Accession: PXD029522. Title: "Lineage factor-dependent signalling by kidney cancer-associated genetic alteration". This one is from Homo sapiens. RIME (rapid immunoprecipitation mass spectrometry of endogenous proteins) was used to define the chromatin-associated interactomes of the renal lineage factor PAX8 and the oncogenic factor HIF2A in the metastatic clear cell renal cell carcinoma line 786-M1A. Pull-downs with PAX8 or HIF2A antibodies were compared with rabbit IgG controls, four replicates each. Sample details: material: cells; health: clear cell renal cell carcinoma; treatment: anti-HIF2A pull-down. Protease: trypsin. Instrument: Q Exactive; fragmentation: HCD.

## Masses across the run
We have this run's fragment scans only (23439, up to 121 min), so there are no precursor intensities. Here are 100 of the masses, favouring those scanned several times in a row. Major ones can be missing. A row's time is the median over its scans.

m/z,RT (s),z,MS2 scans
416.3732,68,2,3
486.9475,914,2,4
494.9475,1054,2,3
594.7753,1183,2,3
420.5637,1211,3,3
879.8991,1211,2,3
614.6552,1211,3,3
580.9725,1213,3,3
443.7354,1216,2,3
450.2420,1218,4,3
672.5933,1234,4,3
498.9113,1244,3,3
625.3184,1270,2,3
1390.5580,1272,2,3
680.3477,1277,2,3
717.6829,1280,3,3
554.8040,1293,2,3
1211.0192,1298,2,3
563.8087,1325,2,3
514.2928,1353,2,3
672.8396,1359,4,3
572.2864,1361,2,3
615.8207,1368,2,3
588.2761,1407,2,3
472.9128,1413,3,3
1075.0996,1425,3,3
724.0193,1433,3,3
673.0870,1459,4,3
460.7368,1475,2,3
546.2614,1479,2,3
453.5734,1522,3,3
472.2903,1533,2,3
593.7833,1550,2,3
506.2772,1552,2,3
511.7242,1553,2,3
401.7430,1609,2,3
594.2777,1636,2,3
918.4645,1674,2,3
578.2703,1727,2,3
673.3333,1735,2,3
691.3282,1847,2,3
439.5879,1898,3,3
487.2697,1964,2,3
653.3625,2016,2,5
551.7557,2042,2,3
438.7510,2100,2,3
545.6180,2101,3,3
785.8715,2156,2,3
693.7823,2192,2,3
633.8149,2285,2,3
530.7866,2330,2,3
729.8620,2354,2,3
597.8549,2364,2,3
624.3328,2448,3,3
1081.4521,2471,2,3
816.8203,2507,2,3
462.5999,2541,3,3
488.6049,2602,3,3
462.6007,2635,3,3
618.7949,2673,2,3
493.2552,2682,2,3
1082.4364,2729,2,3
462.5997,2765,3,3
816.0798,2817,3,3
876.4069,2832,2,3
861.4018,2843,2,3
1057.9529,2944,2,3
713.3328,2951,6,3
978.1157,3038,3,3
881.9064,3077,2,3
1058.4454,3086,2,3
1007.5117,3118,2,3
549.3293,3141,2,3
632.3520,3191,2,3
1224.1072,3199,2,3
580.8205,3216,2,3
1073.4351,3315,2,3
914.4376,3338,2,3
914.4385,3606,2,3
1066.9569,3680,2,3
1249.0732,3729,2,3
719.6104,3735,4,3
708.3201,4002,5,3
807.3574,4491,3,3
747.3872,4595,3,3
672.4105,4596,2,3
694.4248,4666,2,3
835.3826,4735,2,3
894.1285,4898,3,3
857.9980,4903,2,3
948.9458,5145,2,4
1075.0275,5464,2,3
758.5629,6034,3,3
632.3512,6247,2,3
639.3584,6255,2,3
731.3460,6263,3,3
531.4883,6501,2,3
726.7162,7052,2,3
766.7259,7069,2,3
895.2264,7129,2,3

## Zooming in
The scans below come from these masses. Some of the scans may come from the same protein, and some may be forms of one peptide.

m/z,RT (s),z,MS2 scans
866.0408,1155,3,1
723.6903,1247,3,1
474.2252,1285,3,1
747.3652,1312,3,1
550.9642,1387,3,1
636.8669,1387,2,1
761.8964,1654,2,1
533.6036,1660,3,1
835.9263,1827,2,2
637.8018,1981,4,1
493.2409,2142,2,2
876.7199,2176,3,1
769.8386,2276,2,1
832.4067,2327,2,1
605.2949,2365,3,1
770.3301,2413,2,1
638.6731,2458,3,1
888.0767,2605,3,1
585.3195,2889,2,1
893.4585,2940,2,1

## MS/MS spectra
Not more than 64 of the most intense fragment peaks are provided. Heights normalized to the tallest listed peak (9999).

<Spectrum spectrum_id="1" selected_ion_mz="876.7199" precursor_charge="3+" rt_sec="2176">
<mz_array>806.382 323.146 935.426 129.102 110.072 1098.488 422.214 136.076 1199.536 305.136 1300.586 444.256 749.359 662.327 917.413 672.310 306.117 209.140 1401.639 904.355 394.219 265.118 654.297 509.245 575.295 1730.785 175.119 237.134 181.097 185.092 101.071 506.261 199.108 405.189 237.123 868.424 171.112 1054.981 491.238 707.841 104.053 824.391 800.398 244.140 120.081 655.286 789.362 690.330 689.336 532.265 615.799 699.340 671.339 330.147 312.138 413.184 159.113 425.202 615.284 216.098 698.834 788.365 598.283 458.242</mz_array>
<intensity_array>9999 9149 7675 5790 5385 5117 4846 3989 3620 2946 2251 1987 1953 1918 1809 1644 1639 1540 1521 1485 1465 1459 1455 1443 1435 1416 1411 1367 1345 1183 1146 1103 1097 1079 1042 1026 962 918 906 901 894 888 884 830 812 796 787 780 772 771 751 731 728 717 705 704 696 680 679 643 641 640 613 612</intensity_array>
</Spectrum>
What each peak is:
- 175.119: y1+
- 904.355: y8+
- 323.146: b3+
- 422.214: b4+
- 509.245: b5+
- 672.310: b6+
- 800.398: b7+
- 615.799: b11++
- 244.140: y2-H3PO4+
- 444.256: y4-H3PO4+
- 575.295: y5-H3PO4+
- 662.327: y6-H3PO4+
- 749.359: y7-H3PO4+
- 806.382: y8-H3PO4+
- 935.426: y9-H3PO4+
- 1098.488: y10-H3PO4+
- 1199.536: y11-H3PO4+
- 1300.586: y12-H3PO4+
- 1401.639: y13-H3PO4+
- 1730.785: y16-H3PO4+
- 1054.981: y19-H3PO4++
- 305.136: b3-H2O+
- 306.117: b3-NH3+
- 405.189: b4-NH3+
- 491.238: b5-H2O+
- 654.297: b6-H2O+
- 655.286: b6-NH3+
- 707.841: b13-H2O++
- 394.219: a4+
- 171.112: internal PT-CO
- 181.097: internal PT-H2O
- 199.108: internal PT
- 209.140: internal HV-CO
- 237.123: internal TY-CO
- 237.134: internal HV
- 265.118: internal TY
- 312.138: internal PTM-H2O
- 330.147: internal PTM
- 458.242: internal KPTM
- 104.053: M immonium
- 110.072: H immonium
- 136.076: Y immonium
Potential peptides:
  ANHVSYKPTMTTTYEGSSMSLS[+79.9663]R (prob. 0.85)
  ANHVSYKPTMTTTYEGSSMS[+79.9663]LSR (prob. 0.15)

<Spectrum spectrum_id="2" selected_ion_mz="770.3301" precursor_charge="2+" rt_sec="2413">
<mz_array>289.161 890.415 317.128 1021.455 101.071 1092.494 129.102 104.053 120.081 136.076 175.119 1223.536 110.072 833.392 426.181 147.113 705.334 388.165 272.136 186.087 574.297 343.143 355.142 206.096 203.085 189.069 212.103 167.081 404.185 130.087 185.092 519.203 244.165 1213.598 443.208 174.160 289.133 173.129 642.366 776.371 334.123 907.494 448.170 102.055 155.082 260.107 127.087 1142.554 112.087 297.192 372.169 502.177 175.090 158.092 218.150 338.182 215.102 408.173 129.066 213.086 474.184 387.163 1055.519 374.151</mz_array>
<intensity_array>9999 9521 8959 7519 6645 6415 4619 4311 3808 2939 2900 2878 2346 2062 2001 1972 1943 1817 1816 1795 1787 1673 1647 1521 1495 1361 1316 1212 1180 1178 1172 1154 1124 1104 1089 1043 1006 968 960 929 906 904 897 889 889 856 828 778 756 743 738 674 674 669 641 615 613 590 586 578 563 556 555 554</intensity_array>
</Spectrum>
What each peak is:
- 175.119: y1+
- 289.161: y2+
- 404.185: y3+
- 574.297: y5+
- 705.334: y6+
- 776.371: y7+
- 833.392: y8+
- 890.415: y9+
- 1021.455: y10+
- 1092.494: y11+
- 1223.536: y12+
- 189.069: b2+
- 317.128: b3+
- 448.170: b4+
- 519.203: b5+
- 158.092: y1-NH3+
- 272.136: y2-NH3+
- 387.163: y3-NH3+
- 502.177: b5-NH3+
- 289.133: a3+
- 129.066: internal GA
- 175.090: internal MA-CO
- 186.087: internal GQ
- 203.085: internal MA
- 260.107: internal QM
- 334.123: internal MAM
- 388.165: internal GQMA
- 101.071: Q immonium
- 104.053: M immonium
- 112.087: R-NH3 immonium
Potential peptides:
  MGQMAMGGAMGIN[+0.9840]NR (prob. 0.98)

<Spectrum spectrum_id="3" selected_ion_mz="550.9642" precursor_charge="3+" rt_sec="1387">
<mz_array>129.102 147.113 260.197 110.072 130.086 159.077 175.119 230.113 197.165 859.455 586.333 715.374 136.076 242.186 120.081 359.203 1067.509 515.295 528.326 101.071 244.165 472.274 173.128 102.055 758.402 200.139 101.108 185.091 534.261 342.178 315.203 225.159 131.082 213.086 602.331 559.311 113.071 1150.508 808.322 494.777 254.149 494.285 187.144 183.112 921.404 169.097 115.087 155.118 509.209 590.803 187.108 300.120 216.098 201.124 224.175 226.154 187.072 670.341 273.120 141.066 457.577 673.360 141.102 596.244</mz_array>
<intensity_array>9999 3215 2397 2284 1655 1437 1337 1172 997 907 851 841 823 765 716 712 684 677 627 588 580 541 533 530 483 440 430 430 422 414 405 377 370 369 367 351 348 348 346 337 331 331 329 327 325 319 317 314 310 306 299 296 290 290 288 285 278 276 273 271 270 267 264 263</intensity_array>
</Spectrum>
What each peak is:
- 147.113: y1+
- 260.197: y2+
- 472.274: y4+
- 559.311: y5+
- 758.402: y7+
- 1067.509: y10+
- 534.261: y10++
- 590.803: y11++
- 242.186: b2+
- 129.102: y1-H2O+
- 130.086: y1-NH3+
- 670.341: y6-NH3+
- 224.175: b2-H2O+
- 225.159: b2-NH3+
- 101.108: a1+
- 230.113: internal SAA
- 300.120: internal SPD
- 101.071: Q immonium
- 110.072: H immonium
Potential peptides:
  KISAALN[+0.9840]GHAQSPDIK (prob. 0.95)

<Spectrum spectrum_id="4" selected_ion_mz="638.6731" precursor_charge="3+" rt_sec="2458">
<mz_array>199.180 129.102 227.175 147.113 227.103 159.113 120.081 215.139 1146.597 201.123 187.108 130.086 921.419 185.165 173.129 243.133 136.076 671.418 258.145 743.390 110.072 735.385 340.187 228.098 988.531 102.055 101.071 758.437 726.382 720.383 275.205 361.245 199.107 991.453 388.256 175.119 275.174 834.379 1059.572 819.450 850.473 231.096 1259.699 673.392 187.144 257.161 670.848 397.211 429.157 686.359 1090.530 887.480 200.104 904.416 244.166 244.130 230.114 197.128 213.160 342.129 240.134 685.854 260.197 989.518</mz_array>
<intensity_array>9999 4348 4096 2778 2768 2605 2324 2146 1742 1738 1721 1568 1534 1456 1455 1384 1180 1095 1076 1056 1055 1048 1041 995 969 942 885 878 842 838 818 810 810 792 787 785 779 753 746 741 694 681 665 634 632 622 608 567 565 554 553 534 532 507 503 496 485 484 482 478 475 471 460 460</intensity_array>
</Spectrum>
What each peak is:
- 147.113: y1+
- 275.205: y2+
- 671.418: y6+
- 758.437: y7+
- 887.480: y8+
- 988.531: y9+
- 1059.572: y10+
- 1146.597: y11+
- 1259.699: y12+
- 743.390: y14++
- 227.175: b2+
- 129.102: y1-H2O+
- 130.086: y1-NH3+
- 187.108: y3-NH3++
- 685.854: y13-H2O++
- 686.359: y13-NH3++
- 199.180: a2+
- 340.187: internal PEL
- 342.129: internal DPE
- 397.211: internal PLAD
- 102.055: E immonium
Potential peptides:
  LLSDPELSATESPLADKK (prob. 0.99)

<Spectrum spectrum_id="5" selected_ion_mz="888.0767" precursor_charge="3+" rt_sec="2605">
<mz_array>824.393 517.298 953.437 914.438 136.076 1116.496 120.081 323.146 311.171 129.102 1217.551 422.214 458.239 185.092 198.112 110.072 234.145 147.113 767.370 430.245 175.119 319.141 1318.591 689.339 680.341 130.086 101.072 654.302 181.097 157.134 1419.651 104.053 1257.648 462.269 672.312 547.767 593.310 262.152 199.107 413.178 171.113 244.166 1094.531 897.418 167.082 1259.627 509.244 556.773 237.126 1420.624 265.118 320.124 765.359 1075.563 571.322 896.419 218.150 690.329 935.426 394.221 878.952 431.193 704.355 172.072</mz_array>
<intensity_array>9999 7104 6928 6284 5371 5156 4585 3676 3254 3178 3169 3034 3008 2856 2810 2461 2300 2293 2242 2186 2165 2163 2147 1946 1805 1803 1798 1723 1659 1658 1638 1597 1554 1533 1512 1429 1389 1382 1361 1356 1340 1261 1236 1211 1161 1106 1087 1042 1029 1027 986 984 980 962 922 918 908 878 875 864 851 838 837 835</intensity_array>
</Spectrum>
Against scan 1, the neutral mass is about 34.07 Da heavier. The peaks in common include scan 1's b3+, b4+, b5+, b6+ and y1+.
What each peak is:
- 175.119: y1+
- 262.152: y2+
- 462.269: y4+
- 593.310: y5+
- 680.341: y6+
- 767.370: y7+
- 824.393: y8+
- 953.437: y9+
- 1116.496: y10+
- 1217.551: y11+
- 1318.591: y12+
- 1419.651: y13+
- 323.146: b3+
- 422.214: b4+
- 509.244: b5+
- 672.312: b6+
- 914.438: b7+
- 556.773: b9++
- 935.426: y9-H2O+
- 654.302: b6-H2O+
- 896.419: b7-H2O+
- 897.418: b7-NH3+
- 1094.531: b9-H2O+
- 547.767: b9-H2O++
- 765.359: b13-NH3++
- 394.221: a4+
- 171.113: internal PT-CO
- 181.097: internal PT-H2O
- 199.107: internal PT
- 237.126: internal TY-CO
- 265.118: internal TY
- 104.053: M immonium
- 110.072: H immonium
- 136.076: Y immonium
Potential peptides:
  ANHVSYK[+114.0317]PTMTTTYEGSSMSLSR (prob. 0.90)

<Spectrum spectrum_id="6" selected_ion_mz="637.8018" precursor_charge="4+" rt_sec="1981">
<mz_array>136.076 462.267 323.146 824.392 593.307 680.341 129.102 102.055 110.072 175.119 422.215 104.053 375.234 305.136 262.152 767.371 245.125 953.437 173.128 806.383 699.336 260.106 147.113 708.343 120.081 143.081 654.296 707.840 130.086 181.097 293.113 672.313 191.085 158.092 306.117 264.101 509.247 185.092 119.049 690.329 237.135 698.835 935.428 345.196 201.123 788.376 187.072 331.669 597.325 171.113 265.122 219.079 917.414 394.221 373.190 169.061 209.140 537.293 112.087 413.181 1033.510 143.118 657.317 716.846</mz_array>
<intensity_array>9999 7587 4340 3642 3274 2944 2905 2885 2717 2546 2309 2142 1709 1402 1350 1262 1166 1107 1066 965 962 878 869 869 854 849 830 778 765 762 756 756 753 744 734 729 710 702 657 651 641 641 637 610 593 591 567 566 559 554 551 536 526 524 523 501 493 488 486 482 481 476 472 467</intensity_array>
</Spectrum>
Compared with scan 1, the neutral mass is about 79.96 Da lighter. Recurring here: that scan's b3+, b4+, b5+, b6+ and y1+. Shifted by that mass: scan 1's y8+ to 824.392.
What each peak is:
- 175.119: y1+
- 262.152: y2+
- 375.234: y3+
- 462.267: y4+
- 593.307: y5+
- 680.341: y6+
- 767.371: y7+
- 824.392: y8+
- 953.437: y9+
- 788.376: y21+++
- 323.146: b3+
- 422.215: b4+
- 509.247: b5+
- 672.313: b6+
- 716.846: b13++
- 245.125: y2-NH3+
- 331.669: y6-H2O++
- 806.383: y8-H2O+
- 935.428: y9-H2O+
- 169.061: b2-NH3+
- 305.136: b3-H2O+
- 306.117: b3-NH3+
- 654.296: b6-H2O+
- 657.317: b12-H2O++
- 707.840: b13-H2O++
- 158.092: a2+
- 394.221: a4+
- 173.128: internal SL-CO
- 187.072: internal EG
- 191.085: internal SM-CO
- 201.123: internal SL
- 209.140: internal HV-CO
- 219.079: internal SM
- 237.135: internal HV
- 293.113: internal YE
- 102.055: E immonium
- 104.053: M immonium
- 110.072: H immonium
- 112.087: R-NH3 immonium
- 136.076: Y immonium
- 708.343: b13-H2O++ 13C
Potential peptides:
  ANHVSYKPTMTTTYEGSSMSLSR (prob. 0.99)

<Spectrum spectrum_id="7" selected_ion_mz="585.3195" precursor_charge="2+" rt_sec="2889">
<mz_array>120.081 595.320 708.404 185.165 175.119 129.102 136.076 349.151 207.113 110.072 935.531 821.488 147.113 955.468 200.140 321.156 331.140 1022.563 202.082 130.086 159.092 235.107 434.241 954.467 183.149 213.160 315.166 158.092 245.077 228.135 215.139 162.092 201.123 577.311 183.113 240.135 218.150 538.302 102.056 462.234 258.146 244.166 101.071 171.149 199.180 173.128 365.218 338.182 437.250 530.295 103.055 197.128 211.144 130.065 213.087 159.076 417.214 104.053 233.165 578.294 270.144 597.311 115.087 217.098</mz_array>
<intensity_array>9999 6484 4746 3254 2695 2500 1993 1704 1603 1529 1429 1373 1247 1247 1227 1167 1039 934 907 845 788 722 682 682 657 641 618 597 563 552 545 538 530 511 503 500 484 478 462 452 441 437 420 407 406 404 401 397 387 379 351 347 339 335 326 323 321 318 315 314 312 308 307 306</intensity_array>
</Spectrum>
What each peak is:
- 175.119: y1+
- 338.182: y2+
- 437.250: y3+
- 538.302: y4+
- 595.320: y5+
- 708.404: y6+
- 821.488: y7+
- 935.531: y8+
- 1022.563: y9+
- 235.107: b2+
- 349.151: b3+
- 462.234: b4+
- 158.092: y1-NH3+
- 577.311: y5-H2O+
- 578.294: y5-NH3+
- 217.098: b2-H2O+
- 331.140: b3-H2O+
- 207.113: a2+
- 321.156: a3+
- 434.241: a4+
- 159.076: internal GT
- 173.128: internal TV-CO
- 183.113: internal TV-H2O
- 200.140: internal NL-CO
- 201.123: internal TV
- 202.082: internal SN
- 228.135: internal NL
- 240.135: internal GTV-H2O
- 258.146: internal GTV
- 315.166: internal SNL
- 120.081: F immonium
- 136.076: Y immonium
Potential peptides:
  FSNLLGTVYR (prob. 0.99)

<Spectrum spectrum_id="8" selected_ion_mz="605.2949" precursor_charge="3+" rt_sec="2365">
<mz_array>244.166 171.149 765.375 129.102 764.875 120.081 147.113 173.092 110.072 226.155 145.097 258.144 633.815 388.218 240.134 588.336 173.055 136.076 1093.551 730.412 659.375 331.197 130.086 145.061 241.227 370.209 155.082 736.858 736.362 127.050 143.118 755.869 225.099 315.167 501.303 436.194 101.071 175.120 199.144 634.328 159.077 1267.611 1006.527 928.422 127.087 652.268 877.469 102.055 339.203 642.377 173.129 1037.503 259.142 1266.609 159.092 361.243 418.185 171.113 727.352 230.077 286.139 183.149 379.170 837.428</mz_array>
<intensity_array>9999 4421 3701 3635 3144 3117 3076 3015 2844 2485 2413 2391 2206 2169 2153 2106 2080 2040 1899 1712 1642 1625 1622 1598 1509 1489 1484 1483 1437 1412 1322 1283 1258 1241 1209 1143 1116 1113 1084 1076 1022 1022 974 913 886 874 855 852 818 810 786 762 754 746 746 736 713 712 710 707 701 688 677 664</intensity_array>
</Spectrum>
What each peak is:
- 147.113: y1+
- 244.166: y2+
- 331.197: y3+
- 388.218: y4+
- 501.303: y5+
- 588.336: y6+
- 659.375: y7+
- 730.412: y8+
- 877.469: y9+
- 1006.527: y10+
- 1093.551: y11+
- 736.362: y15++
- 764.875: y16++
- 173.055: b2+
- 286.139: b3+
- 129.102: y1-H2O+
- 130.086: y1-NH3+
- 226.155: y2-H2O+
- 370.209: y4-H2O+
- 727.352: y15-H2O++
- 755.869: y16-H2O++
- 145.061: a2+
- 258.144: a3+
- 127.087: internal GP-CO
- 143.118: internal GI-CO
- 155.082: internal GP
- 159.077: internal AS
- 171.113: internal GI
- 225.099: internal SH
- 379.170: internal PGSH
- 102.055: E immonium
- 110.072: H immonium
- 120.081: F immonium
- 736.858: y15++ 13C
- 765.375: y16++ 13C
Potential peptides:
  N[+0.9840]GIGPGSHSEFAASIGSPK (prob. 0.95)

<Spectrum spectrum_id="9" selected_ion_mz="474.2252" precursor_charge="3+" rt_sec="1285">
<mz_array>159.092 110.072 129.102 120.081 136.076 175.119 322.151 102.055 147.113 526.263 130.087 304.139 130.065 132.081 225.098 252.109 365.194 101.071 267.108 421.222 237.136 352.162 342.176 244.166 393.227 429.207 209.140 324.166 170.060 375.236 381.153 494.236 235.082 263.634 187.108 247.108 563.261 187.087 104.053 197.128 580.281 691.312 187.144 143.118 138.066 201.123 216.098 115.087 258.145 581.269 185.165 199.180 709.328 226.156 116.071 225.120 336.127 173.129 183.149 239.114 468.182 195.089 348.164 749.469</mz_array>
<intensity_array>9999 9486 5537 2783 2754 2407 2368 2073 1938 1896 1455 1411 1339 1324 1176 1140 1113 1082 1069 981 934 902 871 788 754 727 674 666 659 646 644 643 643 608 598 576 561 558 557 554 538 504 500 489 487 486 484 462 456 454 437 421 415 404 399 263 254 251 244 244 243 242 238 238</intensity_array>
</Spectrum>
What each peak is:
- 342.176: y3+
- 429.207: y4+
- 526.263: y5+
- 263.634: y5++
- 365.194: b3+
- 494.236: b4+
- 581.269: b5+
- 709.328: b6+
- 187.108: y2-H2O+
- 324.166: y3-H2O+
- 348.164: b3-NH3+
- 563.261: b5-H2O+
- 691.312: b6-H2O+
- 304.139: internal PSH-H2O
- 322.151: internal PSH
- 381.153: internal NHE
- 421.222: internal PSHV
- 468.182: internal NHES
- 101.071: Q immonium
- 102.055: E immonium
- 110.072: H immonium
- 159.092: W immonium
Potential peptides:
  INHESQWPSHVS (prob. 0.99)

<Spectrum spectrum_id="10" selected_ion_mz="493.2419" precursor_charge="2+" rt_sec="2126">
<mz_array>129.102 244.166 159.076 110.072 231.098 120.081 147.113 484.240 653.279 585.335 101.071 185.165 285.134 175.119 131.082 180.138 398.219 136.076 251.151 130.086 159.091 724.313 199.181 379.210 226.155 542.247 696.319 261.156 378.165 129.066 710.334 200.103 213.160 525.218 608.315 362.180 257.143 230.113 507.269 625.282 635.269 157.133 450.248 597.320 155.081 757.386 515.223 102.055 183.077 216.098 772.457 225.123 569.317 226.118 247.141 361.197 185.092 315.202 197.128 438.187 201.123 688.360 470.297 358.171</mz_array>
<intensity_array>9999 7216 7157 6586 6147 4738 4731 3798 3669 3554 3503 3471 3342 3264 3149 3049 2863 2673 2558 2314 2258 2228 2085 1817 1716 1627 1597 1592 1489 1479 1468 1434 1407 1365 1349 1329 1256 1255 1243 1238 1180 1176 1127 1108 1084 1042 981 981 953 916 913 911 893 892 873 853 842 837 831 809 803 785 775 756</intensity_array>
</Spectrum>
What each peak is:
- 231.098: y2+
- 378.165: y3+
- 515.223: y4+
- 159.076: b2+
- 230.113: b3+
- 358.171: b4+
- 608.315: b6+
- 131.082: a2+
- 379.210: internal QIH
- 398.219: internal IHF
- 450.248: internal AQIH
- 101.071: Q immonium
- 110.072: H immonium
- 120.081: F immonium
Potential peptides:
  TGAQIHFPD (prob. 0.99)

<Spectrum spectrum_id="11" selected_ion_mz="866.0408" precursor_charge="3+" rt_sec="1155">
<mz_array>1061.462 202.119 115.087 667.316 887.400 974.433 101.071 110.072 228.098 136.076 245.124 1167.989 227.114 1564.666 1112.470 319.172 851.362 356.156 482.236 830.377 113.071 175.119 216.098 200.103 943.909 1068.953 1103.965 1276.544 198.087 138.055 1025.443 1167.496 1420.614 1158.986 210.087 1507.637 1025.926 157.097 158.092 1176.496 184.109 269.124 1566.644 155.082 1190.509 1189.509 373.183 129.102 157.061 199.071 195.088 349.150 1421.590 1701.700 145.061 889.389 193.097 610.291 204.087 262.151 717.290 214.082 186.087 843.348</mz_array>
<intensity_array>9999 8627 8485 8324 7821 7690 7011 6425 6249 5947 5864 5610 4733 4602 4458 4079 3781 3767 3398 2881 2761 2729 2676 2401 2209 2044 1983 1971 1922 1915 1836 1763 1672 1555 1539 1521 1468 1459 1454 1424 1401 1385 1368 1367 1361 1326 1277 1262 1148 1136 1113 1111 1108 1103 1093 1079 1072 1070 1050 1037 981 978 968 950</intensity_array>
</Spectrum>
What each peak is:
- 175.119: y1+
- 262.151: y2+
- 319.172: y3+
- 482.236: y4+
- 610.291: y5+
- 667.316: y6+
- 830.377: y7+
- 887.400: y8+
- 974.433: y9+
- 1061.462: y10+
- 1189.509: y11+
- 1276.544: y12+
- 1420.614: y14+
- 1507.637: y15+
- 1564.666: y16+
- 1701.700: y17+
- 851.362: y17++
- 943.909: y19++
- 1025.443: y20++
- 1068.953: y21++
- 1112.470: y22++
- 245.124: b2+
- 373.183: b3+
- 1176.496: b11+
- 1167.989: b23++
- 158.092: y1-NH3+
- 1103.965: y22-NH3++
- 1167.496: y23-H2O++
- 227.114: b2-H2O+
- 228.098: b2-NH3+
- 356.156: b3-NH3+
- 1158.986: b23-H2O++
- 145.061: internal GS
- 186.087: internal GQ
- 195.088: internal HG
- 198.087: internal QS-H2O
- 216.098: internal QS
- 349.150: internal YGQ
- 101.071: Q immonium
- 110.072: H immonium
- 136.076: Y immonium
- 1190.509: y11+ 13C
Potential peptides:
  SR[+0.9840]QSSYGQHGSGSSQSSGYGQYGSR (prob. 0.90)

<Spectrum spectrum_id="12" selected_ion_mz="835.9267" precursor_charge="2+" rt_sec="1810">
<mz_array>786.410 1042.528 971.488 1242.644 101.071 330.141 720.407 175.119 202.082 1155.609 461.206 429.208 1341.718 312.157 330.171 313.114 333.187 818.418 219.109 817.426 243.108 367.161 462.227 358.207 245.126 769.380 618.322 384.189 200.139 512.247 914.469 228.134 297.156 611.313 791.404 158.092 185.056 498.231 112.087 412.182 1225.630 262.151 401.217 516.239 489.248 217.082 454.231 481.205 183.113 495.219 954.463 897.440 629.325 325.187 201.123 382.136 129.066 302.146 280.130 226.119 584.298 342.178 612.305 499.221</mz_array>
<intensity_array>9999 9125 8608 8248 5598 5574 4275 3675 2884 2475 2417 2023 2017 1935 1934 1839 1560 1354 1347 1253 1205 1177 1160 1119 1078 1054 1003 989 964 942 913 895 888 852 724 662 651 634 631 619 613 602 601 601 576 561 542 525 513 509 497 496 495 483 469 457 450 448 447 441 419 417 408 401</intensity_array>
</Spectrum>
What each peak is:
- 175.119: y1+
- 333.187: y3+
- 462.227: y4+
- 618.322: y6+
- 786.410: y8+
- 914.469: y9+
- 971.488: y10+
- 1042.528: y11+
- 1155.609: y12+
- 1242.644: y13+
- 1341.718: y14+
- 202.082: b2+
- 330.141: b3+
- 429.208: b4+
- 516.239: b5+
- 629.325: b6+
- 158.092: y1-NH3+
- 769.380: y8-NH3+
- 897.440: y9-NH3+
- 954.463: y10-NH3+
- 185.056: b2-NH3+
- 313.114: b3-NH3+
- 412.182: b4-NH3+
- 498.231: b5-H2O+
- 611.313: b6-H2O+
- 302.146: a3+
- 401.217: a4+
- 129.066: internal AG
- 183.113: internal SI-H2O
- 200.139: internal QV-CO
- 201.123: internal SI
- 217.082: internal ES
- 226.119: internal QP
- 228.134: internal QV
- 243.108: internal NQ
- 297.156: internal QPA
- 325.187: internal PAGV
- 342.178: internal NQV
- 454.231: internal PAGVE
- 101.071: Q immonium
- 112.087: R-NH3 immonium
Potential peptides:
  SNQVSIAGQPAGVESAR (prob. 0.99)

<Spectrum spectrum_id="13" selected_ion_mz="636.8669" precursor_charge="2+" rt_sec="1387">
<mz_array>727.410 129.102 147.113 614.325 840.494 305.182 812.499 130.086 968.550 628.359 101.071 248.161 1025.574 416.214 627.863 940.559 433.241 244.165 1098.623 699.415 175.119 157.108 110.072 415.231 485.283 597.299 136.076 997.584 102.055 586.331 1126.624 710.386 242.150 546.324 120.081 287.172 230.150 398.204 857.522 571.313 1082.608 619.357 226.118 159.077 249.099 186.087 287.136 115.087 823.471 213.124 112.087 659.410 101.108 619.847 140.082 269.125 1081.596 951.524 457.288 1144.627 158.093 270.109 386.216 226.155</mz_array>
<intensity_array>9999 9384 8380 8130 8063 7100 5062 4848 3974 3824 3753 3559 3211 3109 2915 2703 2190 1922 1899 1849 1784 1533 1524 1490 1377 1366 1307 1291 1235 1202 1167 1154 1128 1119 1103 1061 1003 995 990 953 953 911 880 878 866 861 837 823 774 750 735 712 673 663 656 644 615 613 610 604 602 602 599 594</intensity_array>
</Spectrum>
What each peak is:
- 147.113: y1+
- 248.161: y2+
- 305.182: y3+
- 433.241: y4+
- 546.324: y5+
- 659.410: y6+
- 386.216: b3+
- 485.283: b4+
- 614.325: b5+
- 727.410: b6+
- 840.494: b7+
- 968.550: b8+
- 1025.574: b9+
- 1126.624: b10+
- 129.102: y1-H2O+
- 130.086: y1-NH3+
- 230.150: y2-H2O+
- 287.172: y3-H2O+
- 415.231: y4-H2O+
- 416.214: y4-NH3+
- 1098.623: y10-H2O+
- 597.299: b5-NH3+
- 710.386: b6-NH3+
- 823.471: b7-NH3+
- 951.524: b8-NH3+
- 457.288: a4+
- 586.331: a5+
- 699.415: a6+
- 812.499: a7+
- 940.559: a8+
- 997.584: a9+
- 627.863: p-H2O++
- 628.359: p-NH3++
- 158.093: internal QG-CO
- 159.077: internal GT
- 186.087: internal QG
- 242.150: internal LQ
- 269.125: internal QGT-H2O
- 287.136: internal QGT
- 101.071: Q immonium
- 101.108: K immonium
- 102.055: E immonium
- 112.087: R-NH3 immonium
Potential peptides:
  RQTVELLQGTK (prob. 0.99)

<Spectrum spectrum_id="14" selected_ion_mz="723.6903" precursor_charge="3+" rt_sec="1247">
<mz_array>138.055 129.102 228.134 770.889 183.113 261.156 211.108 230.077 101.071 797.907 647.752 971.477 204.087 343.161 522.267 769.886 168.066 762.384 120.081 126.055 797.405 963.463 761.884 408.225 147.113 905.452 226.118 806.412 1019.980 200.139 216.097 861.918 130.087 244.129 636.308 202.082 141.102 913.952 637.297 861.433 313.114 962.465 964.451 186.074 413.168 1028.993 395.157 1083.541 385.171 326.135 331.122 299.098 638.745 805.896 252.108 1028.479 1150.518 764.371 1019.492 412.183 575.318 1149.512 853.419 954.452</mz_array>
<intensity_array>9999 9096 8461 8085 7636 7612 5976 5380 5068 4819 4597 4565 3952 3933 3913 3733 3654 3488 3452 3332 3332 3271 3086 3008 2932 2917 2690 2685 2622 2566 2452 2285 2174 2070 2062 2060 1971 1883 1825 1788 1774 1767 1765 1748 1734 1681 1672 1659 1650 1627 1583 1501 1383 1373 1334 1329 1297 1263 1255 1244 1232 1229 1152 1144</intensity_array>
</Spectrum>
What each peak is: no assignments
Potential peptides: unknown

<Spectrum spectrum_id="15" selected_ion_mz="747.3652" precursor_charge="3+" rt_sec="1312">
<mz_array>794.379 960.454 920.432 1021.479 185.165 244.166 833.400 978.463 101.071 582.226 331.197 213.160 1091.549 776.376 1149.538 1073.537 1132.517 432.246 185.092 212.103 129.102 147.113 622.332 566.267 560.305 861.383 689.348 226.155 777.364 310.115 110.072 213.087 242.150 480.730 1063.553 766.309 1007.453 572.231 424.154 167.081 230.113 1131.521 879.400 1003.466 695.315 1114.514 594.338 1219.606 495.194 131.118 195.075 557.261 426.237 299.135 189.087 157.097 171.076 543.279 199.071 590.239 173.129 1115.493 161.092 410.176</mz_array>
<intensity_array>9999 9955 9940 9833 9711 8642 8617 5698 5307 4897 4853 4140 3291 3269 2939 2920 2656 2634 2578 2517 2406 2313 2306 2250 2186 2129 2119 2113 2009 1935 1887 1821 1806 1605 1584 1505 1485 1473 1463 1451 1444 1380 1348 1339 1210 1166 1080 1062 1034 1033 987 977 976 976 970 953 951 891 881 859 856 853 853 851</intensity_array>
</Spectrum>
What each peak is:
- 147.113: y1+
- 244.166: y2+
- 331.197: y3+
- 432.246: y4+
- 560.305: y5+
- 689.348: y6+
- 776.376: y7+
- 833.400: y8+
- 920.432: y9+
- 1021.479: y10+
- 1149.538: y11+
- 213.160: b2+
- 622.332: b6+
- 794.379: b8+
- 978.463: b10+
- 1091.549: b11+
- 1219.606: b12+
- 129.102: y1-H2O+
- 226.155: y2-H2O+
- 157.097: y3-H2O++
- 543.279: y5-NH3+
- 1003.466: y10-H2O+
- 1131.521: y11-H2O+
- 1132.517: y11-NH3+
- 566.267: y11-H2O++
- 960.454: b10-H2O+
- 480.730: b10-H2O++
- 1073.537: b11-H2O+
- 185.165: a2+
- 594.338: a6+
- 1063.553: a11+
- 161.092: internal TS-CO
- 167.081: internal PS-H2O
- 171.076: internal TS-H2O
- 185.092: internal PS
- 189.087: internal TS
- 212.103: internal QT-H2O
- 213.087: internal DP
- 230.113: internal QT
- 242.150: internal IQ
- 310.115: internal HGD
- 410.176: internal SANH
- 424.154: internal NHGD
- 426.237: internal PSIQ
- 101.071: Q immonium
- 110.072: H immonium
Potential peptides:
  VLSANHGDPSIQTSGSEQTSPK (prob. 0.99)

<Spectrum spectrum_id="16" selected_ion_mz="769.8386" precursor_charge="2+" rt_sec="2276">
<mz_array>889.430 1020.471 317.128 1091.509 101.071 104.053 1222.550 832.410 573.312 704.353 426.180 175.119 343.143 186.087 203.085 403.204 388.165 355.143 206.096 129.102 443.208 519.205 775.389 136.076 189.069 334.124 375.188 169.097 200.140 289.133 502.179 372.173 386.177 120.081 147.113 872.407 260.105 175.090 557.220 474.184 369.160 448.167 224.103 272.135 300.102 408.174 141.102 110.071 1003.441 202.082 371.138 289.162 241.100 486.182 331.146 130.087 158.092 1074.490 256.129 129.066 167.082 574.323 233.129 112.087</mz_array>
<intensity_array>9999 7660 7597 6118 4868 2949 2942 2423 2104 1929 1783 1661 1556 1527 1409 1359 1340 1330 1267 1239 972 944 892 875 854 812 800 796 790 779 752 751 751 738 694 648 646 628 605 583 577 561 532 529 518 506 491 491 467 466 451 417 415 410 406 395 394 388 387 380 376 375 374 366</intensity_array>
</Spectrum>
Relative to scan 2, this peptide measures about 0.98 Da lighter. The peaks in common include that scan's b2+, b3+, b4+, b5+, y1+ and y2+. Shifted by that mass: scan 2's y3+ to 403.204, y5+ to 573.312, y6+ to 704.353, y7+ to 775.389, y8+ to 832.410.
What each peak is:
- 175.119: y1+
- 289.162: y2+
- 403.204: y3+
- 573.312: y5+
- 704.353: y6+
- 775.389: y7+
- 832.410: y8+
- 889.430: y9+
- 1020.471: y10+
- 1091.509: y11+
- 1222.550: y12+
- 189.069: b2+
- 317.128: b3+
- 448.167: b4+
- 519.205: b5+
- 158.092: y1-NH3+
- 272.135: y2-NH3+
- 386.177: y3-NH3+
- 872.407: y9-NH3+
- 1003.441: y10-NH3+
- 1074.490: y11-NH3+
- 300.102: b3-NH3+
- 502.179: b5-NH3+
- 289.133: a3+
- 129.066: internal GA
- 175.090: internal MA-CO
- 186.087: internal GQ
- 203.085: internal MA
- 260.105: internal QM
- 331.146: internal QMA
- 334.124: internal MAM
- 388.165: internal GQMA
- 101.071: Q immonium
- 104.053: M immonium
- 112.087: R-NH3 immonium
Potential peptides:
  MGQMAMGGAMGINNR (prob. 0.99)

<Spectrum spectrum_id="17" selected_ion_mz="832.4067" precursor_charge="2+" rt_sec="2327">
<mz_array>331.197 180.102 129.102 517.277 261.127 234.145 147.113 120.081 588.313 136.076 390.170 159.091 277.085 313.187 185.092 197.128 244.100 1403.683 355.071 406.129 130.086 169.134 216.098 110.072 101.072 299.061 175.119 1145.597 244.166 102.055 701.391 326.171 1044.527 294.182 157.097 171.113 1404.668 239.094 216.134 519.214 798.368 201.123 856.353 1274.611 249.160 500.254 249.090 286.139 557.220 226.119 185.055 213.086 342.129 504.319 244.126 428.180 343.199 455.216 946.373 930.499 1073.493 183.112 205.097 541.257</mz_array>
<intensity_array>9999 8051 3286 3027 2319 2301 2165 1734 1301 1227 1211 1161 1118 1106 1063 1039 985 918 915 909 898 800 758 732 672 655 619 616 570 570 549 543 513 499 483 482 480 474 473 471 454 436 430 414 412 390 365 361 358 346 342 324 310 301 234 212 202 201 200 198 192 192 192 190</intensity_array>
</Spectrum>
What each peak is:
- 147.113: y1+
- 234.145: y2+
- 331.197: y3+
- 517.277: y4+
- 588.313: y5+
- 701.391: y6+
- 930.499: y8+
- 1145.597: y10+
- 1403.683: y12+
- 261.127: b2+
- 390.170: b3+
- 519.214: b4+
- 129.102: y1-H2O+
- 130.086: y1-NH3+
- 216.134: y2-H2O+
- 313.187: y3-H2O+
- 500.254: y4-NH3+
- 197.128: b2-CH4SO+
- 326.171: b3-CH4SO+
- 455.216: b4-CH4SO+
- 946.373: b8-NH3+
- 157.097: internal PS-CO
- 185.092: internal PS
- 216.098: internal TN
- 249.090: internal M[+15.9949]E-CO
- 277.085: internal M[+15.9949]E
- 343.199: internal TQI
- 406.129: internal M[+15.9949]EE
- 101.072: Q immonium
- 102.055: E immonium
- 159.091: W immonium
Potential peptides:
  IM[+15.9949]EETNTQIAWPSK (prob. 0.99)

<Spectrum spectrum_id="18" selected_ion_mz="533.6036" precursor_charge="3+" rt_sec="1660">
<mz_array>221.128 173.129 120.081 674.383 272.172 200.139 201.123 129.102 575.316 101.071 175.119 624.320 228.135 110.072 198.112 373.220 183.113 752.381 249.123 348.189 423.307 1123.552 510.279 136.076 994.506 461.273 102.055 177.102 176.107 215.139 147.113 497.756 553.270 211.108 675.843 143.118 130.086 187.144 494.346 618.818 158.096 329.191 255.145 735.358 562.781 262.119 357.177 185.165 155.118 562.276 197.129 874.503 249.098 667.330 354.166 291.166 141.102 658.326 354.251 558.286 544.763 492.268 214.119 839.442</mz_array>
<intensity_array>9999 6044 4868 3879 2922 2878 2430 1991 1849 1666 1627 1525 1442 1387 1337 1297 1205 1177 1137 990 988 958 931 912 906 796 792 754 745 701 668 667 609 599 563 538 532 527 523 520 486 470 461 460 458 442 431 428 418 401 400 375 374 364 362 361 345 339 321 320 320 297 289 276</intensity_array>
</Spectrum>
What each peak is:
- 175.119: y1+
- 272.172: y2+
- 373.220: y3+
- 510.279: y4+
- 624.320: y5+
- 752.381: y6+
- 994.506: y7+
- 497.756: y7++
- 1123.552: y8+
- 562.276: y8++
- 618.818: y9++
- 675.843: y10++
- 249.123: b2+
- 255.145: y2-NH3+
- 492.268: y4-H2O+
- 735.358: y6-NH3+
- 553.270: y8-H2O++
- 667.330: y10-NH3++
- 221.128: a2+
- 200.139: internal NL-CO
- 228.135: internal NL
- 262.119: internal FN
- 357.177: internal NLE
- 101.071: Q immonium
- 102.055: E immonium
- 110.072: H immonium
- 120.081: F immonium
- 562.781: y8++ 13C
Potential peptides:
  TFNLEK[+114.0317]QNHTPR (prob. 0.90)

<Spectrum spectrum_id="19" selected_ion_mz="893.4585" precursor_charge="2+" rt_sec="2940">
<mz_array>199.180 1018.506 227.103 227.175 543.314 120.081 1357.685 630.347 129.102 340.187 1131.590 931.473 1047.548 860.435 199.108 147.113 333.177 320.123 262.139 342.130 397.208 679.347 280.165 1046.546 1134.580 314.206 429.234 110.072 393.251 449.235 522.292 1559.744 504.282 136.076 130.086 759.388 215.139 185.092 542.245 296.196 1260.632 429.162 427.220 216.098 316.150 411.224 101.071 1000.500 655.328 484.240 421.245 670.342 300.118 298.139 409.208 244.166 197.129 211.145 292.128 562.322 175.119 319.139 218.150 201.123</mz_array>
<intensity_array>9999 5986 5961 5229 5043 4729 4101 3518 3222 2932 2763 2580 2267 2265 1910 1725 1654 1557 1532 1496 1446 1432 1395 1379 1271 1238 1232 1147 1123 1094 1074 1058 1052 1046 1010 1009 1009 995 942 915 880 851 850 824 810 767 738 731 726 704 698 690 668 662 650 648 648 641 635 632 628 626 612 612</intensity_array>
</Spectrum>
Relative to scan 4, the neutral mass is about 128.10 Da lighter. Recurring here: that scan's b2+ and y1+. Moved by the same mass: scan 4's y6+ to 543.314 (y5+ here), y7+ to 630.347 (y6+ here), y8+ to 759.388 (y7+ here), y9+ to 860.435 (y8+ here), y10+ to 931.473 (y9+ here).
What each peak is:
- 147.113: y1+
- 262.139: y2+
- 333.177: y3+
- 543.314: y5+
- 630.347: y6+
- 759.388: y7+
- 860.435: y8+
- 931.473: y9+
- 1018.506: y10+
- 1131.590: y11+
- 1260.632: y12+
- 1357.685: y13+
- 679.347: y13++
- 1559.744: y15+
- 227.175: b2+
- 314.206: b3+
- 429.234: b4+
- 655.328: b6+
- 129.102: y1-H2O+
- 130.086: y1-NH3+
- 316.150: y3-NH3+
- 1000.500: y10-H2O+
- 670.342: y13-H2O++
- 296.196: b3-H2O+
- 411.224: b4-H2O+
- 199.180: a2+
- 185.092: internal SP
- 199.108: internal PE-CO
- 201.123: internal LS
- 211.145: internal PL
- 227.103: internal PE
- 300.118: internal SDP
- 340.187: internal PEL
- 342.130: internal DPE
- 397.208: internal PLAD
- 427.220: internal PELS
- 429.162: internal SDPE
Potential peptides:
  LLSDPELSATESPLADK (prob. 0.99)

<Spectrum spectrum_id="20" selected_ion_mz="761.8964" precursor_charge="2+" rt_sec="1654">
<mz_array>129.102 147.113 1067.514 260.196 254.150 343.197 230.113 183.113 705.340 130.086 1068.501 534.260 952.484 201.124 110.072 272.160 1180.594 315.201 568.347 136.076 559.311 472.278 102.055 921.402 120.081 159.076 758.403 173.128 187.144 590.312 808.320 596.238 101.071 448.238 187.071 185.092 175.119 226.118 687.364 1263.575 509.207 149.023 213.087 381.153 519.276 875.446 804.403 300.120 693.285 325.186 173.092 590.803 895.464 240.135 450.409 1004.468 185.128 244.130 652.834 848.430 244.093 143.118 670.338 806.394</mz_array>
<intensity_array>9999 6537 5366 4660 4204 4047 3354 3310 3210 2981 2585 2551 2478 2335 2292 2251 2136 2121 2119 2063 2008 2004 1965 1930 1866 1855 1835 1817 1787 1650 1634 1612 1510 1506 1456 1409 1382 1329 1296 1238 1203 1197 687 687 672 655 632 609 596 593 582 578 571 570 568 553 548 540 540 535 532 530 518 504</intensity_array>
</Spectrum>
Relative to scan 3, this peptide measures about 128.09 Da lighter. Recurring here: scan 3's y1+, y2+, y4+, y5+, y7+, y10+, y10++ and y11++.
What each peak is:
- 147.113: y1+
- 260.196: y2+
- 472.278: y4+
- 559.311: y5+
- 687.364: y6+
- 758.403: y7+
- 895.464: y8+
- 448.238: y8++
- 952.484: y9+
- 1067.514: y10+
- 534.260: y10++
- 1180.594: y11+
- 590.803: y11++
- 201.124: b2+
- 272.160: b3+
- 343.197: b4+
- 129.102: y1-H2O+
- 130.086: y1-NH3+
- 670.338: y6-NH3+
- 652.834: y13-H2O++
- 183.113: b2-H2O+
- 254.150: b3-H2O+
- 325.186: b4-H2O+
- 173.128: a2+
- 315.201: a4+
- 159.076: internal SA
- 185.092: internal SP
- 185.128: internal AL
- 213.087: internal PD
- 230.113: internal SAA
- 300.120: internal SPD
- 381.153: internal N[+0.9840]GHA
- 101.071: Q immonium
- 110.072: H immonium
Potential peptides:
  ISAALN[+0.9840]GHAQSPDIK (prob. 0.99)

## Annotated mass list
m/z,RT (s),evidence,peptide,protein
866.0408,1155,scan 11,SR[+0.9840]QSSYGQHGSGSSQSSGYGQYGSR,"FLG2, a contaminant"
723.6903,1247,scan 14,unknown,-
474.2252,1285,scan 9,INHESQWPSHVS,ARID1B
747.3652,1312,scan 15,VLSANHGDPSIQTSGSEQTSPK,BICC1
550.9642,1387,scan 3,KISAALN[+0.9840]GHAQSPDIK,BICC1
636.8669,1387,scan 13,RQTVELLQGTK,BICC1
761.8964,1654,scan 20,ISAALN[+0.9840]GHAQSPDIK,BICC1
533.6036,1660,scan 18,TFNLEK[+114.0317]QNHTPR,NONO
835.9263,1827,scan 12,SNQVSIAGQPAGVESAR,BICC1
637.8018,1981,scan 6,ANHVSYKPTMTTTYEGSSMSLSR,BICC1
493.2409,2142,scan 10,TGAQIHFPD,BICC1
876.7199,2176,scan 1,ANHVSYKPTMTTTYEGSSMSLS[+79.9663]R (site uncertain),BICC1
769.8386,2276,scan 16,MGQMAMGGAMGINNR,NONO
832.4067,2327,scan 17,IM[+15.9949]EETNTQIAWPSK,BICC1
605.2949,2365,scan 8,N[+0.9840]GIGPGSHSEFAASIGSPK,BICC1
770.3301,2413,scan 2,MGQMAMGGAMGIN[+0.9840]NR,NONO
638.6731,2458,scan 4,LLSDPELSATESPLADKK,BICC1
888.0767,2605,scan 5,ANHVSYK[+114.0317]PTMTTTYEGSSMSLSR,BICC1
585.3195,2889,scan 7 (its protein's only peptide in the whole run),FSNLLGTVYR,PWP2 (rests on one peptide)
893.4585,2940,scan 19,LLSDPELSATESPLADK,BICC1

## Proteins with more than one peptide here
- Scans 1, 3, 4, 5, 6, 8, 10, 12, 13, 15, 17, 19 and 20: 11 peptides of Protein bicaudal C homolog 1 (BICC1, Q9H694). These scans cover residues 80-93, 180-196, 314-322, 565-580, 593-614, 657-667, 677-694, 778-800 and 820-838 of its 974 residues.
- Scans 2, 16 and 18: 2 peptides of Non-POU domain-containing octamer-binding protein (NONO, Q15233). These scans cover residues 6-17 and 384-398 of its 471 residues.